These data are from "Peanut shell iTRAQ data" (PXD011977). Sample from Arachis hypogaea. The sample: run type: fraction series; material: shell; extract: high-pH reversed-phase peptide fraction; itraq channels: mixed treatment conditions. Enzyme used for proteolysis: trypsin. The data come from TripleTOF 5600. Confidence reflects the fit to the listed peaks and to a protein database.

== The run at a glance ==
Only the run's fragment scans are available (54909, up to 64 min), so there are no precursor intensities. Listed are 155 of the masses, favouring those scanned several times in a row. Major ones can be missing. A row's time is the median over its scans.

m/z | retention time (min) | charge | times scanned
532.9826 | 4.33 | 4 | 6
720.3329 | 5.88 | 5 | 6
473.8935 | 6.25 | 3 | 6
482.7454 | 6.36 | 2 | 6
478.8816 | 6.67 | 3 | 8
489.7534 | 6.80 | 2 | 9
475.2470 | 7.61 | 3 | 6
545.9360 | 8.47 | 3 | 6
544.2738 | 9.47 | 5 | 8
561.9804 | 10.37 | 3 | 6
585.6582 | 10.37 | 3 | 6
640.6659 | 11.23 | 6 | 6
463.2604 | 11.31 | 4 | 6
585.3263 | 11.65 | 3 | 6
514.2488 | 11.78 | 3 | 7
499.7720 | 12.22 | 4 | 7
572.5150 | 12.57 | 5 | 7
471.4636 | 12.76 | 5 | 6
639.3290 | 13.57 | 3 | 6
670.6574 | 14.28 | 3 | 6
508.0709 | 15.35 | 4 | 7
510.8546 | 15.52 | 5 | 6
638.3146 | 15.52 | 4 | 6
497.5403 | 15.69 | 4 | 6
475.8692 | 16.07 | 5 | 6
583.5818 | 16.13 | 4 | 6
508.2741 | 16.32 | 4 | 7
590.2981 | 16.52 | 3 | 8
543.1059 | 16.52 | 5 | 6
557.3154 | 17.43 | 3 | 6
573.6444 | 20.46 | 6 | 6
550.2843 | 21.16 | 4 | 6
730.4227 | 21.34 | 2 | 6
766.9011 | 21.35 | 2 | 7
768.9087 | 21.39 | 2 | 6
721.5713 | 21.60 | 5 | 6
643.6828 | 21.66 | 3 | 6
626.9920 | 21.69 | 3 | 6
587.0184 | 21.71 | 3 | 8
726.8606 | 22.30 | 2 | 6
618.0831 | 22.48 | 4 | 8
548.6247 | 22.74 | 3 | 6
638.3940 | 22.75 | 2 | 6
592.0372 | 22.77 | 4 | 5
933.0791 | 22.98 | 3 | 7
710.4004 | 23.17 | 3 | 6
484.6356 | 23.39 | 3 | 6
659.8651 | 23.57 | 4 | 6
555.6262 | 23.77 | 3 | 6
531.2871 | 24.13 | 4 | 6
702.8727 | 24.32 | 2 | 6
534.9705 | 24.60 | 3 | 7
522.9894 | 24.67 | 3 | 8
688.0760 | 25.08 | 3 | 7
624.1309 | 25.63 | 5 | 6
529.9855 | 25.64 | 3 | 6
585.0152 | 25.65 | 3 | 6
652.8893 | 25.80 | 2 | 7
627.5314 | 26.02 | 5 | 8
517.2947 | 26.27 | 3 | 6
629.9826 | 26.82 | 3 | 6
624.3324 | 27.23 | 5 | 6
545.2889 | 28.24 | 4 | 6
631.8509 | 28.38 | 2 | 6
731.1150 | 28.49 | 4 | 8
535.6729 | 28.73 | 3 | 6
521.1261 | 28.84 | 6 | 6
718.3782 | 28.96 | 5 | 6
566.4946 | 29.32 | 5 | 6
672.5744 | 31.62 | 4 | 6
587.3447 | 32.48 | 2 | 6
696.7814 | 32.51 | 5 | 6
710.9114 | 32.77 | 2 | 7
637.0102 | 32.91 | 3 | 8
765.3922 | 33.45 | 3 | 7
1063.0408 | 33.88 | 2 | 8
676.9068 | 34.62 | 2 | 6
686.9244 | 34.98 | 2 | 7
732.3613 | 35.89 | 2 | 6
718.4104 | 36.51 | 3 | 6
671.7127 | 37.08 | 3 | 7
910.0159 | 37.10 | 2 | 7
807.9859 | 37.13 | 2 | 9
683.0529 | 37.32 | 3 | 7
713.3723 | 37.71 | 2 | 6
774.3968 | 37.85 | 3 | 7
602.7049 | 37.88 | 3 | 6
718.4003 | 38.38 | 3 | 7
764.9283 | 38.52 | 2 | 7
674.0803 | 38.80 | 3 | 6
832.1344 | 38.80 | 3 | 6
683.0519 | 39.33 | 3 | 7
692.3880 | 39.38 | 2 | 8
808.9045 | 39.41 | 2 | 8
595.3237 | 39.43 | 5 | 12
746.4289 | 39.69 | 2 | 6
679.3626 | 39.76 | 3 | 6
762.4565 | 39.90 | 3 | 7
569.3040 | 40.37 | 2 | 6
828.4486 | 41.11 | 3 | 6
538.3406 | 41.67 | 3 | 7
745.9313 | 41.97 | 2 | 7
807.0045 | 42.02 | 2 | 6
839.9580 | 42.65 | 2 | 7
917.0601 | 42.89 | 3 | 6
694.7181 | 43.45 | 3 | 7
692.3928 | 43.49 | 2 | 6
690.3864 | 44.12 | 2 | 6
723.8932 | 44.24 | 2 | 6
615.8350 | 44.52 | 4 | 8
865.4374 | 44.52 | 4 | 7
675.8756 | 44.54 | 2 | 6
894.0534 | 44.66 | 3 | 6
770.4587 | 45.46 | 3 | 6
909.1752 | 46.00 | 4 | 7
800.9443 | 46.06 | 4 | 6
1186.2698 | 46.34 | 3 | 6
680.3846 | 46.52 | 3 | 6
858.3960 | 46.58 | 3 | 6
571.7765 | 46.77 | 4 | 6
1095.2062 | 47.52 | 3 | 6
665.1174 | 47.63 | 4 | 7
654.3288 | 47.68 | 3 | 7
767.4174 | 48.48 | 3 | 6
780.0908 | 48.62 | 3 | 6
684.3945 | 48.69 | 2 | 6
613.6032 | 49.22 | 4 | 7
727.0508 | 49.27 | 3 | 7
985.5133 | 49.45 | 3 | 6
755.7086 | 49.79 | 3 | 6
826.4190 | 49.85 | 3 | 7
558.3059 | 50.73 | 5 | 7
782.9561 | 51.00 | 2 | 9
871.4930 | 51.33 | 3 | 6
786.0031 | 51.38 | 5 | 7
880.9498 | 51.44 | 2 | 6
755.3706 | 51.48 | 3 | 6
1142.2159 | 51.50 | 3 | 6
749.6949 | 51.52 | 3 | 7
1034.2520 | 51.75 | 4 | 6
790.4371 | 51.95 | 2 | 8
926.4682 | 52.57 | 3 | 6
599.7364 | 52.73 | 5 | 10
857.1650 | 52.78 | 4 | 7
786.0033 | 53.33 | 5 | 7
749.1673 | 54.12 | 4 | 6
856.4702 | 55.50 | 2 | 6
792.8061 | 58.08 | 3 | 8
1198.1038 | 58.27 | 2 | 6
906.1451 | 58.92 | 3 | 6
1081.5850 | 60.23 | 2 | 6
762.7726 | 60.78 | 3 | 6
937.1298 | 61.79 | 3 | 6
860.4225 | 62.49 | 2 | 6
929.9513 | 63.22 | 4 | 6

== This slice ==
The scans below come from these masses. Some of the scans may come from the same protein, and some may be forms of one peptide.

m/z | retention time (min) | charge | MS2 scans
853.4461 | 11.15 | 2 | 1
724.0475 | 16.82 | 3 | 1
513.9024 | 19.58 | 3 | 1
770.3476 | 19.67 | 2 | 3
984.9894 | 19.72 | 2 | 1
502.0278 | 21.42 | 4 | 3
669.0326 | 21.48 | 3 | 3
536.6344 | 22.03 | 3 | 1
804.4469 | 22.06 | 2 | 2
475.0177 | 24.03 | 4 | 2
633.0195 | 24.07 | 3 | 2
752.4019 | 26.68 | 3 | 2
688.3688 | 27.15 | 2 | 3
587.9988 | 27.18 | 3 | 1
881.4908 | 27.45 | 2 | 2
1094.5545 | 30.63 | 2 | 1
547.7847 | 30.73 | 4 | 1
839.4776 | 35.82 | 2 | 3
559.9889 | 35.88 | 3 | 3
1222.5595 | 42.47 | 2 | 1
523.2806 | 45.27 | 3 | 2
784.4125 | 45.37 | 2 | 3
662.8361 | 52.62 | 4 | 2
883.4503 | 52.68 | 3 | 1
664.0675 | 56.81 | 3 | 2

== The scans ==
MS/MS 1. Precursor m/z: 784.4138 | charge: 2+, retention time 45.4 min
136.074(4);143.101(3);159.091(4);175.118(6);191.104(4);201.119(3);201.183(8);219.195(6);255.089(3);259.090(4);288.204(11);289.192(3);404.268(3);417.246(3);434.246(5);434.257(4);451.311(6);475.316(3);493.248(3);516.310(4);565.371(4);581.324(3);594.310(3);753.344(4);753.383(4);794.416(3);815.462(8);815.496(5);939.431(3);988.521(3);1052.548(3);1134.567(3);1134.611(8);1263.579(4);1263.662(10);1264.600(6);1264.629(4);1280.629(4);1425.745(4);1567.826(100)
Peptide call: [iTRAQ8plex]-EFGDWLVEIR
P(correct): 99%
Interpreted peaks:
* 288.20 = y2
* 815.46 = y6
* 1134.61 = y9
* 175.12 = y1
* 159.09 = imm(W)
* 434.26 = b1
* 1280.63 = b8
* 516.31 = y4
* 753.38 = b4
* 417.25 = y3
* 581.32 = b2
* 1052.55 = b6

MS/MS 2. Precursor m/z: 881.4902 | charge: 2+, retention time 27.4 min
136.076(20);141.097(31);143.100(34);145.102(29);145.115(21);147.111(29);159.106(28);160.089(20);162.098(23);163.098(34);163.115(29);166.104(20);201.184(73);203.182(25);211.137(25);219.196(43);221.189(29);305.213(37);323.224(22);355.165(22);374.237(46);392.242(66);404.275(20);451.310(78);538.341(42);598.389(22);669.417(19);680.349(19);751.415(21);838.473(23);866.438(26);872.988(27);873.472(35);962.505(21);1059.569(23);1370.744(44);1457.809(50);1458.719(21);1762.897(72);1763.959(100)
Peptide call: [iTRAQ8plex]-SPTLFNEAFK[iTRAQ8plex]
P(correct): 99%
Interpreted peaks:
* 451.31 = y1
* 392.24 = b1
* 1370.74 = y9
* 872.99 = parent-NH3^2
* 1059.57 = y6
* 598.39 = y2
* 669.42 = y3

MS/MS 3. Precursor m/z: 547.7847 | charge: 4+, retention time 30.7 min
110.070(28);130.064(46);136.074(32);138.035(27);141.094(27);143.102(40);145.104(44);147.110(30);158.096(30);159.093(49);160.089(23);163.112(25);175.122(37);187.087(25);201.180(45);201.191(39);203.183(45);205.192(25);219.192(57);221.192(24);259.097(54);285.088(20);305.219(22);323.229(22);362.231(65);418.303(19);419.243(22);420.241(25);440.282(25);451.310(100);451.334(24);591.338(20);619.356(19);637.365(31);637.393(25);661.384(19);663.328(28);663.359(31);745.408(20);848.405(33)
Peptide call: [iTRAQ8plex]-GWDQGLLGM[Oxidation]C[Carbamidomethyl]LGEK[iTRAQ8plex]
P(correct): 90%
Interpreted peaks:
* 451.31 = y1
* 362.23 = b1
* 848.41 = b5
* 637.37 = y3
* 663.33 = b3
* 619.36 = y3-H2O

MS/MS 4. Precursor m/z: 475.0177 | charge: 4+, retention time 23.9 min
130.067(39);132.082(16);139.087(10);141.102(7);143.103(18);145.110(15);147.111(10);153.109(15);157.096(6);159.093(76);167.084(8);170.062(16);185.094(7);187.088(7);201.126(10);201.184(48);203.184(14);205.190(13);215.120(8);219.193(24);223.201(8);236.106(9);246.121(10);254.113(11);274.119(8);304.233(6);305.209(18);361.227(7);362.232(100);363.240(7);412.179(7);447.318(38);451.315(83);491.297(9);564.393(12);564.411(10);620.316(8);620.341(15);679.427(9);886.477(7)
Peptide call: [iTRAQ8plex]-GLPSSASWQDLK[iTRAQ8plex]
P(correct): 90%
Interpreted peaks:
* 362.23 = b1
* 451.32 = y1
* 159.09 = imm(W)
* 447.32 = a2
* 564.39 = y2
* 246.12 = SW-CO internal
* 679.43 = y3
* 274.12 = SW internal
* 185.09 = PS internal
* 886.48 = b7-H2O
* 157.10 = PS-CO internal

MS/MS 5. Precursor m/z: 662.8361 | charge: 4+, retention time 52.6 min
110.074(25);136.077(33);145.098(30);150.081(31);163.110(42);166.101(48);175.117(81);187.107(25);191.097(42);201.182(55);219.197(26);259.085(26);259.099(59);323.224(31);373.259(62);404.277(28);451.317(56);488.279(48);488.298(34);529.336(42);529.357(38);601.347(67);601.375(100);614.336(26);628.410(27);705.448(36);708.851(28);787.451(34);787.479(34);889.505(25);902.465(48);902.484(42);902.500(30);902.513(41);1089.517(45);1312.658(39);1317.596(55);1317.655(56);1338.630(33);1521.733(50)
Peptide call: [iTRAQ8plex]-DGHVN[Deamidated]NFLDVLDDSSSVGALLR
P(correct): 45%
Alternatives: [iTRAQ8plex]-DGHVNN[Deamidated]FLDVLDDSSSVGALLR (40%)
Localization is not certain.
Interpreted peaks, assuming the first:
* 175.12 = y1
* 902.47 = y17-NH3^2
* 1089.52 = b7
* 529.34 = y5
* 708.85 = b10^2
* 628.41 = y6
* 889.51 = y9

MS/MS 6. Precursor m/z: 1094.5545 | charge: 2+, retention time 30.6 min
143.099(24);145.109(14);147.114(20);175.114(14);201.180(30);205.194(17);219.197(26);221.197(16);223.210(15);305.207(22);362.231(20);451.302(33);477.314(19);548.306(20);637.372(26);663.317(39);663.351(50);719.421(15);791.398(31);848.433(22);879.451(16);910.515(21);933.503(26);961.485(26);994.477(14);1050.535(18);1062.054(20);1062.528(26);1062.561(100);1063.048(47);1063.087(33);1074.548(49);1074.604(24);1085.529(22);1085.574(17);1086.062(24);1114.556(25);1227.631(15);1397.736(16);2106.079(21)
Peptide call: [iTRAQ8plex]-GWDQGLLGM[Oxidation]C[Carbamidomethyl]LGEK[iTRAQ8plex]
P(correct): 99%
Interpreted peaks:
* 663.35 = b3
* 791.40 = b4
* 637.37 = y3
* 1114.56 = y7
* 1074.60 = b7
* 1086.06 = parent-NH3^2
* 848.43 = b5
* 362.23 = b1
* 548.31 = b2
* 1085.57 = parent-H2O^2
* 1397.74 = y10
* 1227.63 = y8

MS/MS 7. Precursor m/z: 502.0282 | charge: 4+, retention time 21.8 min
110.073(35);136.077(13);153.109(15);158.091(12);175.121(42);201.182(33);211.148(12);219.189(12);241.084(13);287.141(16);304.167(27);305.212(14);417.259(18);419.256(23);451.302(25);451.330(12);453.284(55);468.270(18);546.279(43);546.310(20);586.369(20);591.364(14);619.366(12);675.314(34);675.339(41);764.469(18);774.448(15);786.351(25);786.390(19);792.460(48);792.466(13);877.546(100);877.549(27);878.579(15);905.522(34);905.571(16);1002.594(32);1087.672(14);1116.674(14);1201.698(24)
Peptide call: [iTRAQ8plex]-FRPSIPLSQEELER
P(correct): 99%
Interpreted peaks:
* 453.28 = b5^2
* 546.28 = y4
* 175.12 = y1
* 675.34 = y5
* 1002.59 = b6
* 304.17 = y2
* 786.35 = y6-NH3
* 905.57 = b5
* 287.14 = y2-NH3
* 774.45 = b4-H2O
* 591.36 = b2-NH3
* 792.47 = b4
* 158.09 = y1-NH3

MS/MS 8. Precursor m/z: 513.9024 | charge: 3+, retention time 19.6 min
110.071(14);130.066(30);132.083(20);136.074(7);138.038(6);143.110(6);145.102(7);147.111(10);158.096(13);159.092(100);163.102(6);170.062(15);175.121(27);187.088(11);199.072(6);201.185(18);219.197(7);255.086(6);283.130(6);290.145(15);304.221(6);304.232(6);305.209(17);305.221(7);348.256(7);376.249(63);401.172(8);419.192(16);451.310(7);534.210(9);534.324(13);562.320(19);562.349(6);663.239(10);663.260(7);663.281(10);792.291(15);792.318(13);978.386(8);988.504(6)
Peptide call: [iTRAQ8plex]-AWWEEDEDR
P(correct): 99%
Interpreted peaks:
* 159.09 = imm(W)
* 376.25 = b1
* 175.12 = y1
* 562.32 = b2
* 305.21 = intact tag
* 419.19 = y3
* 290.15 = y2
* 792.29 = y6
* 534.32 = a2
* 534.21 = y4
* 401.17 = y3-H2O
* 978.39 = y7
* 348.26 = a1
* 663.26 = y5

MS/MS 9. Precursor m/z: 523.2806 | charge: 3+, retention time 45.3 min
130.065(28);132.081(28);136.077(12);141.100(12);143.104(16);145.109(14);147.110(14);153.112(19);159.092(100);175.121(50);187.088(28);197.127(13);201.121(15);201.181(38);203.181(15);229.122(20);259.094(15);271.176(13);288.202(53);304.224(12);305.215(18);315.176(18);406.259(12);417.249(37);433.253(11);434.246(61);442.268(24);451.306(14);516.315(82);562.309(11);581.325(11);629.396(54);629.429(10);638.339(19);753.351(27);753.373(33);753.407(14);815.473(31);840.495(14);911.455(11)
The same neutral mass as scan 1, at another charge and at about the same time. The peaks in common include that scan's b2, b4, y1, y2, y3, y4 and y6.
Peptide call: [iTRAQ8plex]-EFGDWLVEIR
P(correct): 99%
Interpreted peaks:
* 159.09 = imm(W)
* 516.32 = y4
* 629.40 = y5
* 288.20 = y2
* 175.12 = y1
* 417.25 = y3
* 753.37 = b4
* 815.47 = y6
* 638.34 = b3
* 305.22 = intact tag
* 271.18 = y2-NH3
* 406.26 = a1
* 581.33 = b2

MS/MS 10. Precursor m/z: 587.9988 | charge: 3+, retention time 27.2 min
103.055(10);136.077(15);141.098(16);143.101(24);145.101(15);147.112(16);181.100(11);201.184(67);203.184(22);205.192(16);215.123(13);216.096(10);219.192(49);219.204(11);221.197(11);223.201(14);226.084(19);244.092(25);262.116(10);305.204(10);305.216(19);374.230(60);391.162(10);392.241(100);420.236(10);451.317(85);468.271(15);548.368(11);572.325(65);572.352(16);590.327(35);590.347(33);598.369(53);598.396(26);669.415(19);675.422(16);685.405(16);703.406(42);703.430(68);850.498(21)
Same neutral mass as scan 2, at another charge and at about the same time. Recurring here: that scan's b1, y1, y2 and y3.
Peptide call: [iTRAQ8plex]-SPTLFNEAFK[iTRAQ8plex]
P(correct): 99%
Interpreted peaks:
* 392.24 = b1
* 451.32 = y1
* 703.43 = b4
* 572.33 = b3-H2O
* 590.35 = b3
* 598.40 = y2
* 850.50 = b5
* 669.42 = y3
* 685.41 = b4-H2O
* 391.16 = FNE internal

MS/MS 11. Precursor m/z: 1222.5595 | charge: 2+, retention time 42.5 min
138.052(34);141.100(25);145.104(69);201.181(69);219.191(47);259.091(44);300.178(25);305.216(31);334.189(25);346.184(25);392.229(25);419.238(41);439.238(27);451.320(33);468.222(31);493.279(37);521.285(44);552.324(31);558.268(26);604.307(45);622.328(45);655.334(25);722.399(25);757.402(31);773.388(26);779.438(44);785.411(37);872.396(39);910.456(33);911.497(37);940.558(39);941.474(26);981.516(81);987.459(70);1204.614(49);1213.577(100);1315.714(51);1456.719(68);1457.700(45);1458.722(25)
Peptide call: [iTRAQ8plex]-SETYSN[Deamidated]NMTEAMGAVLTYR via the M+1 peak
P(correct): 75%
Interpreted peaks:
* 1213.58 = parent-NH3^2
* 981.52 = y9
* 987.46 = b6
* 1456.72 = y13
* 622.33 = b3
* 521.29 = b2
* 779.44 = y7
* 785.41 = b4
* 757.40 = a4
* 552.32 = y4
* 439.24 = y3

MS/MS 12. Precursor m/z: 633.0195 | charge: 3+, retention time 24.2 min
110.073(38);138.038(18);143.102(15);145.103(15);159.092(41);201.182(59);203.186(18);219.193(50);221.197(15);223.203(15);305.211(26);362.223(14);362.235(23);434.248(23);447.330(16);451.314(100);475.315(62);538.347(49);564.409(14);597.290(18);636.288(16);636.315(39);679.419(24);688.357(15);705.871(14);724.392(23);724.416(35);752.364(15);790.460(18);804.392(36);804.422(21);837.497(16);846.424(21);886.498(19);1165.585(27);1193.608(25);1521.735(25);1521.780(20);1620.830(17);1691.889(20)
Same neutral mass as scan 4, in a different charge state and at about the same time. The peaks in common include scan 4's b1, y1 and y3.
Peptide call: [iTRAQ8plex]-GLPSSASWQDLK[iTRAQ8plex]
P(correct): 90%
Interpreted peaks:
* 451.31 = y1
* 475.32 = b2
* 159.09 = imm(W)
* 305.21 = intact tag
* 679.42 = y3
* 362.24 = b1
* 886.50 = b7-H2O
* 790.46 = y4-NH3
* 447.33 = a2
* 564.41 = y2

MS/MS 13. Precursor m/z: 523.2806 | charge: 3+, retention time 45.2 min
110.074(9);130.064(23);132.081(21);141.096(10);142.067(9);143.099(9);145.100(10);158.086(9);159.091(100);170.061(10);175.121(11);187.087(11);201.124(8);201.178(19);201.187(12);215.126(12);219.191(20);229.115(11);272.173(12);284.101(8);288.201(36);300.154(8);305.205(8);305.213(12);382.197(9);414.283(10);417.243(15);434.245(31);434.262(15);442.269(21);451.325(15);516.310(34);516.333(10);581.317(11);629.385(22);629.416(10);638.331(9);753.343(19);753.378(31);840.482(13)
Same precursor as scan 9 and at about the same time. The peaks in common include scan 9's b2, b3, b4, y1, y2, y3, y4 and y5.
Peptide call: [iTRAQ8plex]-EFGDWLVEIR
P(correct): 99%
Interpreted peaks:
* 159.09 = imm(W)
* 288.20 = y2
* 516.31 = y4
* 753.38 = b4
* 629.39 = y5
* 434.26 = b1
* 417.24 = y3
* 305.21 = intact tag
* 581.32 = b2
* 175.12 = y1
* 638.33 = b3

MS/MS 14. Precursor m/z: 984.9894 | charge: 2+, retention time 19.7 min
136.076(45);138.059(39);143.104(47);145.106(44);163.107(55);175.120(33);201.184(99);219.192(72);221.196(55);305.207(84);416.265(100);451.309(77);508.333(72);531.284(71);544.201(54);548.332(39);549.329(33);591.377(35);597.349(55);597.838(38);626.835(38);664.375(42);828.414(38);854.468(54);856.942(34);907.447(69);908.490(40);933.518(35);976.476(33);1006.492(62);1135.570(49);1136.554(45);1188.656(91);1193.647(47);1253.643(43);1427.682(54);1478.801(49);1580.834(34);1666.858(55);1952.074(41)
Peptide call: [Acetyl]-MESTAVDK[iTRAQ8plex]TEDQLR
P(correct): 65%
Interpreted peaks:
* 416.27 = y3
* 531.28 = y4
* 597.35 = y7^2
* 1666.86 = y12
* 544.20 = b5-H2O
* 1478.80 = y10
* 175.12 = y1
* 976.48 = parent-NH3^2

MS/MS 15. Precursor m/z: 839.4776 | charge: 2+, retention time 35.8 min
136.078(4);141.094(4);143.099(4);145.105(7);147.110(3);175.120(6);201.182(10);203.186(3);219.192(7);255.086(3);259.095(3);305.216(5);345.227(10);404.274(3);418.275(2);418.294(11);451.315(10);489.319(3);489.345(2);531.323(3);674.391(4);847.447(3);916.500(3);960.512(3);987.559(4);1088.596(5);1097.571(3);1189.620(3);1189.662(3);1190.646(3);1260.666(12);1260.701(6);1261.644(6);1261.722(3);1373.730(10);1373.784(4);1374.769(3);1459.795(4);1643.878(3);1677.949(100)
Peptide call: [iTRAQ8plex]-IATTALEITDVAR
P(correct): 99%
Interpreted peaks:
* 1260.67 = y12
* 418.29 = b1
* 345.23 = y3
* 175.12 = y1
* 305.22 = intact tag
* 1088.60 = y10
* 674.39 = y6
* 987.56 = y9
* 916.50 = y8
* 1189.66 = y11

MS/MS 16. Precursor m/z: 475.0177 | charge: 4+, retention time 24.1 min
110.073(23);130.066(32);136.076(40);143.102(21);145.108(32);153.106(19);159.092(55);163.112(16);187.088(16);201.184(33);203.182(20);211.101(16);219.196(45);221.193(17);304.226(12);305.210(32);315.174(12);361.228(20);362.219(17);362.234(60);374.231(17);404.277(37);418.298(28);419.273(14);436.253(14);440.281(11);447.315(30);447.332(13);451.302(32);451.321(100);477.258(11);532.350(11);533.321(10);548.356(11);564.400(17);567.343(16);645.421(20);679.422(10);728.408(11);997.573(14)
The same precursor as scan 4 and at about the same time. Recurring here: scan 4's b1, y1, y2 and y3.
Peptide call: [iTRAQ8plex]-GLPSSASWQDLK[iTRAQ8plex]
P(correct): 90%
Interpreted peaks:
* 451.32 = y1
* 362.23 = b1
* 159.09 = imm(W)
* 447.32 = a2
* 564.40 = y2
* 679.42 = y3

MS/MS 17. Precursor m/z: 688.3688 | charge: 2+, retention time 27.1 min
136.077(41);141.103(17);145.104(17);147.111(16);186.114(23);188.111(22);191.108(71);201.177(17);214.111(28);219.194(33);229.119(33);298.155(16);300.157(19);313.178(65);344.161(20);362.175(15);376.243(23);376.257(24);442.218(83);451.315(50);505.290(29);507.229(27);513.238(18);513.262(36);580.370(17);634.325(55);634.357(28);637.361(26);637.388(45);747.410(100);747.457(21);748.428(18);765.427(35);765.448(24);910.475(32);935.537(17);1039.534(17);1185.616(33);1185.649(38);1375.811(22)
Peptide call: no confident match

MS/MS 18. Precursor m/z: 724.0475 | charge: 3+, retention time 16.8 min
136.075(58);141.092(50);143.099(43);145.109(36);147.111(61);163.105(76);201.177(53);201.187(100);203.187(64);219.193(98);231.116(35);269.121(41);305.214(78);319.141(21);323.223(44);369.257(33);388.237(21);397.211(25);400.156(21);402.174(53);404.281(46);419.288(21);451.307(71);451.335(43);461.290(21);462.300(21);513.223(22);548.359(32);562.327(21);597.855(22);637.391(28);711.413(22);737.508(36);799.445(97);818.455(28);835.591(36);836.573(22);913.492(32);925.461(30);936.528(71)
Peptide call: unidentified

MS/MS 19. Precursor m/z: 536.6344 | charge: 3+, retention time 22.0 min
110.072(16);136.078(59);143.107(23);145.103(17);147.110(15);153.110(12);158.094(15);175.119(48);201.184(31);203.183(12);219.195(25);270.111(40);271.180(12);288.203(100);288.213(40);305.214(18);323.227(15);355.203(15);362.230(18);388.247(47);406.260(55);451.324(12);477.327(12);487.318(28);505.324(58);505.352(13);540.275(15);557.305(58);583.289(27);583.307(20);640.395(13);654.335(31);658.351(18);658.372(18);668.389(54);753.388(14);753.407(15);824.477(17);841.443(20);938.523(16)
Peptide call: [iTRAQ8plex]-TVYVGNLPGDIR
P(correct): 99%
Interpreted peaks:
* 288.20 = y2
* 136.08 = imm(Y)
* 505.32 = b2
* 557.31 = y5
* 406.26 = b1
* 668.39 = b3
* 175.12 = y1
* 487.32 = b2-H2O
* 841.44 = y8
* 305.21 = intact tag
* 824.48 = b5
* 938.52 = b6
* 540.28 = y5-NH3
* 158.09 = y1-NH3
* 640.40 = a3
* 271.18 = y2-NH3
* 477.33 = a2

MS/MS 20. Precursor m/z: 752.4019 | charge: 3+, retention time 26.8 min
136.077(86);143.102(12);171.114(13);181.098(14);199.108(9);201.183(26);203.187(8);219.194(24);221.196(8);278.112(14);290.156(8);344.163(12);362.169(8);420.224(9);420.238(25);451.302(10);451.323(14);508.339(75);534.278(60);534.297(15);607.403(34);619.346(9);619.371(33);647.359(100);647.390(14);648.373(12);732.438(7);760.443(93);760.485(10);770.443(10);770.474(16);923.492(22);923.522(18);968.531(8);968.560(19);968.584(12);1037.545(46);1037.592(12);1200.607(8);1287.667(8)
Peptide call: [iTRAQ8plex]-DNLIYNYSPTYVGK[iTRAQ8plex]
P(correct): 99%
Interpreted peaks:
* 647.36 = b3
* 760.44 = b4
* 136.08 = imm(Y)
* 508.34 = y2
* 534.28 = b2
* 1037.55 = b6
* 607.40 = y3
* 619.37 = a3
* 420.24 = b1
* 923.52 = b5
* 770.47 = y4
* 451.32 = y1
* 181.10 = PT-H2O internal
* 278.11 = YN internal
* 171.11 = PT-CO internal
* 968.58 = y6
* 1037.59 = y7-H2O
* 199.11 = PT internal
* 1200.61 = b7
* 362.17 = PTY internal
* 1287.67 = b8

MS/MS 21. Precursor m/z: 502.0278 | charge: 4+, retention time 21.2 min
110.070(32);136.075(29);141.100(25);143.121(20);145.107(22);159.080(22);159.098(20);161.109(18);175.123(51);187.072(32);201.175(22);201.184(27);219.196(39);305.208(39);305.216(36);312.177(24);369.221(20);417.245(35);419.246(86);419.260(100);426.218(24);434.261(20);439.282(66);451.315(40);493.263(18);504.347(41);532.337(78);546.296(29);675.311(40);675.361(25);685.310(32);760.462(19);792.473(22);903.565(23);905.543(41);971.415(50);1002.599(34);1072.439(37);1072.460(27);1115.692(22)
Peptide call: [iTRAQ8plex]-FRPSIPLSQEELER
P(correct): 90%
Interpreted peaks:
* 905.54 = b5
* 417.25 = y3
* 1002.60 = b6
* 546.30 = y4
* 792.47 = b4
* 1115.69 = b7

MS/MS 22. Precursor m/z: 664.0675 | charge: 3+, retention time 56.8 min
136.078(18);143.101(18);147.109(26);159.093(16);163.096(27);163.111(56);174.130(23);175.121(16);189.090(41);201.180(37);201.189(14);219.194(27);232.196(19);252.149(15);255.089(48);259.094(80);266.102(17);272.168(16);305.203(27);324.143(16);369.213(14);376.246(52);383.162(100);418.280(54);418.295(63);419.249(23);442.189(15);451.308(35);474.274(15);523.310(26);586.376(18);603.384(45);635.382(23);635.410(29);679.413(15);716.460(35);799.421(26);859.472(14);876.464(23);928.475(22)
Peptide call: [iTRAQ8plex]-ALNIVAQILDPSK[iTRAQ8plex]
P(correct): 90%
Interpreted peaks:
* 376.25 = b1
* 603.38 = b3
* 716.46 = b4
* 635.41 = y3

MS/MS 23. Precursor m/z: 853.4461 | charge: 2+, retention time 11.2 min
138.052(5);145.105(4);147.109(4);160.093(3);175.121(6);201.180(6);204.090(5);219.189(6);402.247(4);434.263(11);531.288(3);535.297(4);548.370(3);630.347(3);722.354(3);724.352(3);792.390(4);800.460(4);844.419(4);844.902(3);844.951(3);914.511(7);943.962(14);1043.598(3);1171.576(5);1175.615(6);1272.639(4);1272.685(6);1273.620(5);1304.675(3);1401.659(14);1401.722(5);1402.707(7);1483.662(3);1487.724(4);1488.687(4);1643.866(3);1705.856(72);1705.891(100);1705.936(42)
Peptide call: [iTRAQ8plex]-ETQENAVVELNR
P(correct): 99%
Interpreted peaks:
* 1705.89 = parent
* 434.26 = b1
* 914.51 = y8
* 1175.62 = b8
* 175.12 = y1
* 792.39 = b4
* 402.25 = y3
* 535.30 = b2
* 1272.64 = y11
* 800.46 = y7
* 630.35 = y5
* 1304.68 = b9
* 844.95 = parent-NH3^2
* 531.29 = y4

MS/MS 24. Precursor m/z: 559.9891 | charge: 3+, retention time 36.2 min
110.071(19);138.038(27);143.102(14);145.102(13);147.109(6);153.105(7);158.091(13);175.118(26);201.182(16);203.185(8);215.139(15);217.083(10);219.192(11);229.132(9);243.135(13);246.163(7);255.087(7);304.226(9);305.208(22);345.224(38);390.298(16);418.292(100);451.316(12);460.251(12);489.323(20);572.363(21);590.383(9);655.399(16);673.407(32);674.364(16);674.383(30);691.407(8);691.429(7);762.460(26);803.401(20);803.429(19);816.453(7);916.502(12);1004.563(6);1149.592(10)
Same neutral mass as scan 15, at another charge and at about the same time. Recurring here: that scan's b1, y1, y3, y6 and y8.
Peptide call: [iTRAQ8plex]-IATTALEITDVAR
P(correct): 99%
Interpreted peaks:
* 418.29 = b1
* 345.22 = y3
* 673.41 = b4-H2O
* 674.38 = y6
* 762.46 = b5
* 175.12 = y1
* 572.36 = b3-H2O
* 803.43 = y7
* 390.30 = a1
* 215.14 = IT internal
* 243.14 = LE internal
* 158.09 = y1-NH3
* 460.25 = y4
* 916.50 = y8
* 217.08 = TD internal
* 229.13 = y2-NH3
* 590.38 = b3
* 691.43 = b4

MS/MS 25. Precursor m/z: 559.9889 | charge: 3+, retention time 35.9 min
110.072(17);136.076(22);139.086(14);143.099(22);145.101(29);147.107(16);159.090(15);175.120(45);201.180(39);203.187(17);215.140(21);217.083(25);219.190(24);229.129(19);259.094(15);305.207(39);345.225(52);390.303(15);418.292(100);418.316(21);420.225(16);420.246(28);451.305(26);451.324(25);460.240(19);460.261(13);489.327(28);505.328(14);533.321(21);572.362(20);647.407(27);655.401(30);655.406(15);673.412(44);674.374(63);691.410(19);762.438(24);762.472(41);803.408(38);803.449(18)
Same precursor as scan 24 and at about the same time. Shared peaks include scan 24's b1, b5, y1, y3 and y6.
Peptide call: [iTRAQ8plex]-IATTALEITDVAR
P(correct): 99%
Interpreted peaks:
* 418.29 = b1
* 674.37 = y6
* 345.23 = y3
* 175.12 = y1
* 673.41 = b4-H2O
* 762.47 = b5
* 489.33 = b2
* 572.36 = b3-H2O
* 229.13 = y2-NH3
* 390.30 = a1

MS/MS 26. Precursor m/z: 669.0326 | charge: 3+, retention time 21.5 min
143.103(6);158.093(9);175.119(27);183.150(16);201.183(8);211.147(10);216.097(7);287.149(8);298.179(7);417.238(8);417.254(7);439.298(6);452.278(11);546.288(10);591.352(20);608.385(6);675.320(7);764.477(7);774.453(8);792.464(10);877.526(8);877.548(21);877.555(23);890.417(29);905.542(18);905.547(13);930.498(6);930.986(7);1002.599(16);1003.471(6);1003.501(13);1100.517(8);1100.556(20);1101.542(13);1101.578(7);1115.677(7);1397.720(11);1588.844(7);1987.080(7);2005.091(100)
The same neutral mass as scan 21, at another charge and at about the same time. Recurring here: that scan's b4, b5, b6, b7, y3 and y4.
Peptide call: [iTRAQ8plex]-FRPSIPLSQEELER
P(correct): 99%
Interpreted peaks:
* 2005.09 = parent
* 890.42 = y7
* 175.12 = y1
* 877.56 = a5
* 1100.56 = y9
* 591.35 = b2-NH3
* 1002.60 = b6
* 1003.50 = y8
* 905.55 = b5
* 1397.72 = y12
* 452.28 = b1
* 546.29 = y4
* 792.46 = b4
* 158.09 = y1-NH3
* 774.45 = b4-H2O
* 417.24 = y3
* 216.10 = SQ internal
* 675.32 = y5
* 1115.68 = b7
* 1588.84 = b11
* 608.39 = b2

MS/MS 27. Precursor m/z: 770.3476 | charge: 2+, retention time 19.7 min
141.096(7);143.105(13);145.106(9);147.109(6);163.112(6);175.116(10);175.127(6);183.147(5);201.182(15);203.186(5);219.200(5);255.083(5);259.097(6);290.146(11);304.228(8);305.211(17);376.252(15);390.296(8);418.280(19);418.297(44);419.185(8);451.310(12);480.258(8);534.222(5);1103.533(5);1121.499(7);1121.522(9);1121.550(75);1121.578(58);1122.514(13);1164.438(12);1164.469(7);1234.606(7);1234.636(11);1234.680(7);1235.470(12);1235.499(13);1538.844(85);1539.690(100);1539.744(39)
The same neutral mass as scan 8, in a different charge state and at about the same time. The peaks in common include scan 8's b1, y1, y2, y3 and y4.
Peptide call: [iTRAQ8plex]-AWWEEDEDR
P(correct): 90%
Interpreted peaks:
* 305.21 = intact tag
* 376.25 = b1
* 290.15 = y2
* 175.12 = y1
* 1121.52 = b6
* 419.19 = y3
* 1164.47 = y8
* 259.10 = y4-NH3^2
* 534.22 = y4

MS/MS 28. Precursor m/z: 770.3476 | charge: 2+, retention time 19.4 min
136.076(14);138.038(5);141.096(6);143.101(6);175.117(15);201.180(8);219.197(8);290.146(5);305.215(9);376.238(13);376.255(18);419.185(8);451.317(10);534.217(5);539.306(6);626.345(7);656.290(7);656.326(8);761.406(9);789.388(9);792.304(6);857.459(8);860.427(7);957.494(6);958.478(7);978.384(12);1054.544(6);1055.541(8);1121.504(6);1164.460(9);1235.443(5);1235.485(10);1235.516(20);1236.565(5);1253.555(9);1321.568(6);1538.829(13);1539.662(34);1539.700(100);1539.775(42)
Same precursor as scan 27 and at about the same time. Shared peaks include that scan's b1, b6, y1, y2, y3, y4 and y8.
Peptide call: [iTRAQ8plex]-AWWEEDEDR
P(correct): 99%
Interpreted peaks:
* 1539.70 = parent
* 376.26 = b1
* 175.12 = y1
* 978.38 = y7
* 1164.46 = y8
* 305.22 = intact tag
* 419.19 = y3
* 792.30 = y6
* 1121.50 = b6
* 534.22 = y4
* 290.15 = y2

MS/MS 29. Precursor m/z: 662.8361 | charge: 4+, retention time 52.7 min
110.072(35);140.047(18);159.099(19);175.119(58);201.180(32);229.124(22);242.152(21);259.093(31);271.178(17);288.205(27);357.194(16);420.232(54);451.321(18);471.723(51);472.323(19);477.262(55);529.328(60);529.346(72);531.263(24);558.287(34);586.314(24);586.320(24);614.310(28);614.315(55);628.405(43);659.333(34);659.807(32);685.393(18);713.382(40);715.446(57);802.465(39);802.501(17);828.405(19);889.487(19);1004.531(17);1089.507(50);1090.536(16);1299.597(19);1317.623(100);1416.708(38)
Peptide call: [iTRAQ8plex]-DGHVN[Deamidated]NFLDVLDDSSSVGALLR
P(correct): 70%
Alternatives: [iTRAQ8plex]-DGHVNN[Deamidated]FLDVLDDSSSVGALLR (25%)
Localization is not certain.
Interpreted peaks, assuming the first:
* 1317.62 = b9
* 529.35 = y5
* 175.12 = y1
* 715.45 = y7
* 614.32 = b3
* 477.26 = b2
* 420.23 = b1
* 471.72 = b6^2
* 1089.51 = b7
* 628.41 = y6
* 713.38 = b4
* 802.47 = y8
* 1416.71 = b10
* 110.07 = imm(H)
* 659.33 = b9^2
* 288.21 = y2
* 586.32 = a3
* 828.41 = b5
* 472.32 = y4
* 889.49 = y9
* 1299.60 = b9-H2O
* 685.39 = a4
* 271.18 = y2-NH3
* 1004.53 = y10
* 357.19 = b4^2

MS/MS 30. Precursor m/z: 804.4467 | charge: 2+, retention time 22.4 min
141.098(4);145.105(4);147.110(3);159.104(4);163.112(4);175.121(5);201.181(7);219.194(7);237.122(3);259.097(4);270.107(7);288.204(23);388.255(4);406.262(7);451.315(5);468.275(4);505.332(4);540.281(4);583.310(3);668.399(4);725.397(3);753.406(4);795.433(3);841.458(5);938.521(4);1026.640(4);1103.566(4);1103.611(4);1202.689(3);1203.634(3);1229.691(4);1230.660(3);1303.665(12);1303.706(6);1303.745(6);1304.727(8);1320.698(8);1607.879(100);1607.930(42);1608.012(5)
The same neutral mass as scan 19, in a different charge state and at about the same time. The peaks in common include scan 19's b1, b2, b3, b6, y1, y2 and y8.
Peptide call: [iTRAQ8plex]-TVYVGNLPGDIR
P(correct): 99%
Interpreted peaks:
* 288.20 = y2
* 1303.67 = b10-NH3
* 1320.70 = b10
* 270.11 = PGD internal
* 406.26 = b1
* 175.12 = y1
* 841.46 = y8
* 668.40 = b3
* 540.28 = y5-NH3
* 505.33 = b2
* 938.52 = b6
* 1103.57 = y10

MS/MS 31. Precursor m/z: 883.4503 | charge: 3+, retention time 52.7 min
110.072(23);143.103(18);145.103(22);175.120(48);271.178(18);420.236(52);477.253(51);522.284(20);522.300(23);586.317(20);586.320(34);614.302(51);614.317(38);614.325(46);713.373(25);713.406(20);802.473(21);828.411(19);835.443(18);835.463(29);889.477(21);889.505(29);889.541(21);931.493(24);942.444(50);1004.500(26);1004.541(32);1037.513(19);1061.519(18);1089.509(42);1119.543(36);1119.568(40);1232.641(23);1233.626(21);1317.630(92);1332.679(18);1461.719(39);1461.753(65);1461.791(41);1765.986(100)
Peptide call: [iTRAQ8plex]-DGHVN[Deamidated]NFLDVLDDSSSVGALLR
P(correct): 90%
Alternatives: [iTRAQ8plex]-DGHVNN[Deamidated]FLDVLDDSSSVGALLR (5%)
Localization is not certain.
Interpreted peaks, assuming the first:
* 1317.63 = b9
* 420.24 = b1
* 477.25 = b2
* 942.44 = b6
* 175.12 = y1
* 1089.51 = b7
* 1119.57 = y11
* 614.32 = b3
* 586.32 = a3
* 1004.54 = y10
* 889.51 = y9
* 713.37 = b4
* 1232.64 = y12
* 110.07 = imm(H)
* 802.47 = y8
* 828.41 = b5
* 1061.52 = a7
* 271.18 = y2-NH3

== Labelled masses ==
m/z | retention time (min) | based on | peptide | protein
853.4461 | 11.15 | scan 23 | [iTRAQ8plex]-ETQENAVVELNR | U-box domain-containing protein (A0A445B1P5)
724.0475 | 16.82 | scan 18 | unassigned | -
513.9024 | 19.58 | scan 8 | [iTRAQ8plex]-AWWEEDEDR | 4-alpha-glucanotransferase (A0A444YQ95)
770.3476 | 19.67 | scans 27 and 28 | [iTRAQ8plex]-AWWEEDEDR | 4-alpha-glucanotransferase (A0A444YQ95)
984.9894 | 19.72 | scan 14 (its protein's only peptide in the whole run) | [Acetyl]-MESTAVDK[iTRAQ8plex]TEDQLR (uncertain) | Pinin/SDK/MemA protein domain-containing protein (A0A445BAC0), if the peptide is right (rests on one peptide)
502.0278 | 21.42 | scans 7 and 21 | [iTRAQ8plex]-FRPSIPLSQEELER | 4-alpha-glucanotransferase (A0A444YQ95)
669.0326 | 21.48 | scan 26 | [iTRAQ8plex]-FRPSIPLSQEELER | 4-alpha-glucanotransferase (A0A444YQ95)
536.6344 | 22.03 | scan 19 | [iTRAQ8plex]-TVYVGNLPGDIR | RRM domain-containing protein (A0A445CMI3)
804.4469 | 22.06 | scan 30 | [iTRAQ8plex]-TVYVGNLPGDIR | RRM domain-containing protein (A0A445CMI3)
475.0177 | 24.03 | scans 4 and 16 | [iTRAQ8plex]-GLPSSASWQDLK[iTRAQ8plex] | RRM domain-containing protein (A0A445CMI3)
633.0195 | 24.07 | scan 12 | [iTRAQ8plex]-GLPSSASWQDLK[iTRAQ8plex] | RRM domain-containing protein (A0A445CMI3)
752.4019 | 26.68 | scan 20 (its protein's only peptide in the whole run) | [iTRAQ8plex]-DNLIYNYSPTYVGK[iTRAQ8plex] | folate gamma-glutamyl hydrolase (A0A444Y3F7) (rests on one peptide)
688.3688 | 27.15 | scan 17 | unassigned | -
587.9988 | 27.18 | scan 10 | [iTRAQ8plex]-SPTLFNEAFK[iTRAQ8plex] | Uncharacterized protein (A0A445DRF1)
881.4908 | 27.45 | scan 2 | [iTRAQ8plex]-SPTLFNEAFK[iTRAQ8plex] | Uncharacterized protein (A0A445DRF1)
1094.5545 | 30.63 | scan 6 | [iTRAQ8plex]-GWDQGLLGM[Oxidation]C[Carbamidomethyl]LGEK[iTRAQ8plex] | peptidylprolyl isomerase (A0A445DGQ0)
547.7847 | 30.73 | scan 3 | [iTRAQ8plex]-GWDQGLLGM[Oxidation]C[Carbamidomethyl]LGEK[iTRAQ8plex] | peptidylprolyl isomerase (A0A445DGQ0)
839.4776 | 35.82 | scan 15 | [iTRAQ8plex]-IATTALEITDVAR | Uncharacterized protein (A0A445DRF1)
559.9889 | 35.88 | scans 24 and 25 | [iTRAQ8plex]-IATTALEITDVAR | Uncharacterized protein (A0A445DRF1)
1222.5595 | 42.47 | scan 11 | [iTRAQ8plex]-SETYSN[Deamidated]NMTEAMGAVLTYR via the M+1 peak (uncertain) | Dual specificity protein phosphatase 4 (A0A6B9VD77), if the peptide is right
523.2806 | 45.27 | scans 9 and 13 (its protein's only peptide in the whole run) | [iTRAQ8plex]-EFGDWLVEIR | Exocyst complex component (A0A444YID2) (rests on one peptide)
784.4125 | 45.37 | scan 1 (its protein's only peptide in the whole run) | [iTRAQ8plex]-EFGDWLVEIR | Exocyst complex component (A0A444YID2) (rests on one peptide)
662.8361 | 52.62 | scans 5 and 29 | [iTRAQ8plex]-DGHVN[Deamidated]NFLDVLDDSSSVGALLR (site uncertain) | Dual specificity protein phosphatase 4 (A0A6B9VD77)
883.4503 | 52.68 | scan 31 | [iTRAQ8plex]-DGHVN[Deamidated]NFLDVLDDSSSVGALLR (site uncertain) | Dual specificity protein phosphatase 4 (A0A6B9VD77)
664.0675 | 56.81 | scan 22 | [iTRAQ8plex]-ALNIVAQILDPSK[iTRAQ8plex] | U-box domain-containing protein (A0A445B1P5)

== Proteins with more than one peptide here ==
- Scans 2, 10, 15, 24 and 25: 2 peptides of Uncharacterized protein (Ahy_A03g011677, A0A445DRF1). These scans cover residues 173-185 and 341-350 of its 917 residues.
- Scans 4, 12, 16, 19 and 30: 2 peptides of RRM domain-containing protein (Ahy_A06g027043, A0A445CMI3). These scans cover residues 8-19 and 117-128 of its 307 residues.
- Scans 7, 8, 21, 26, 27 and 28: 2 peptides of 4-alpha-glucanotransferase (Ahy_B06g083622, A0A444YQ95). These scans cover residues 565-578 and 795-803 of its 942 residues.
- Scans 22 and 23: 2 peptides of U-box domain-containing protein (Ahy_A10g047108, A0A445B1P5). These scans cover residues 494-506 and 727-738 of its 824 residues.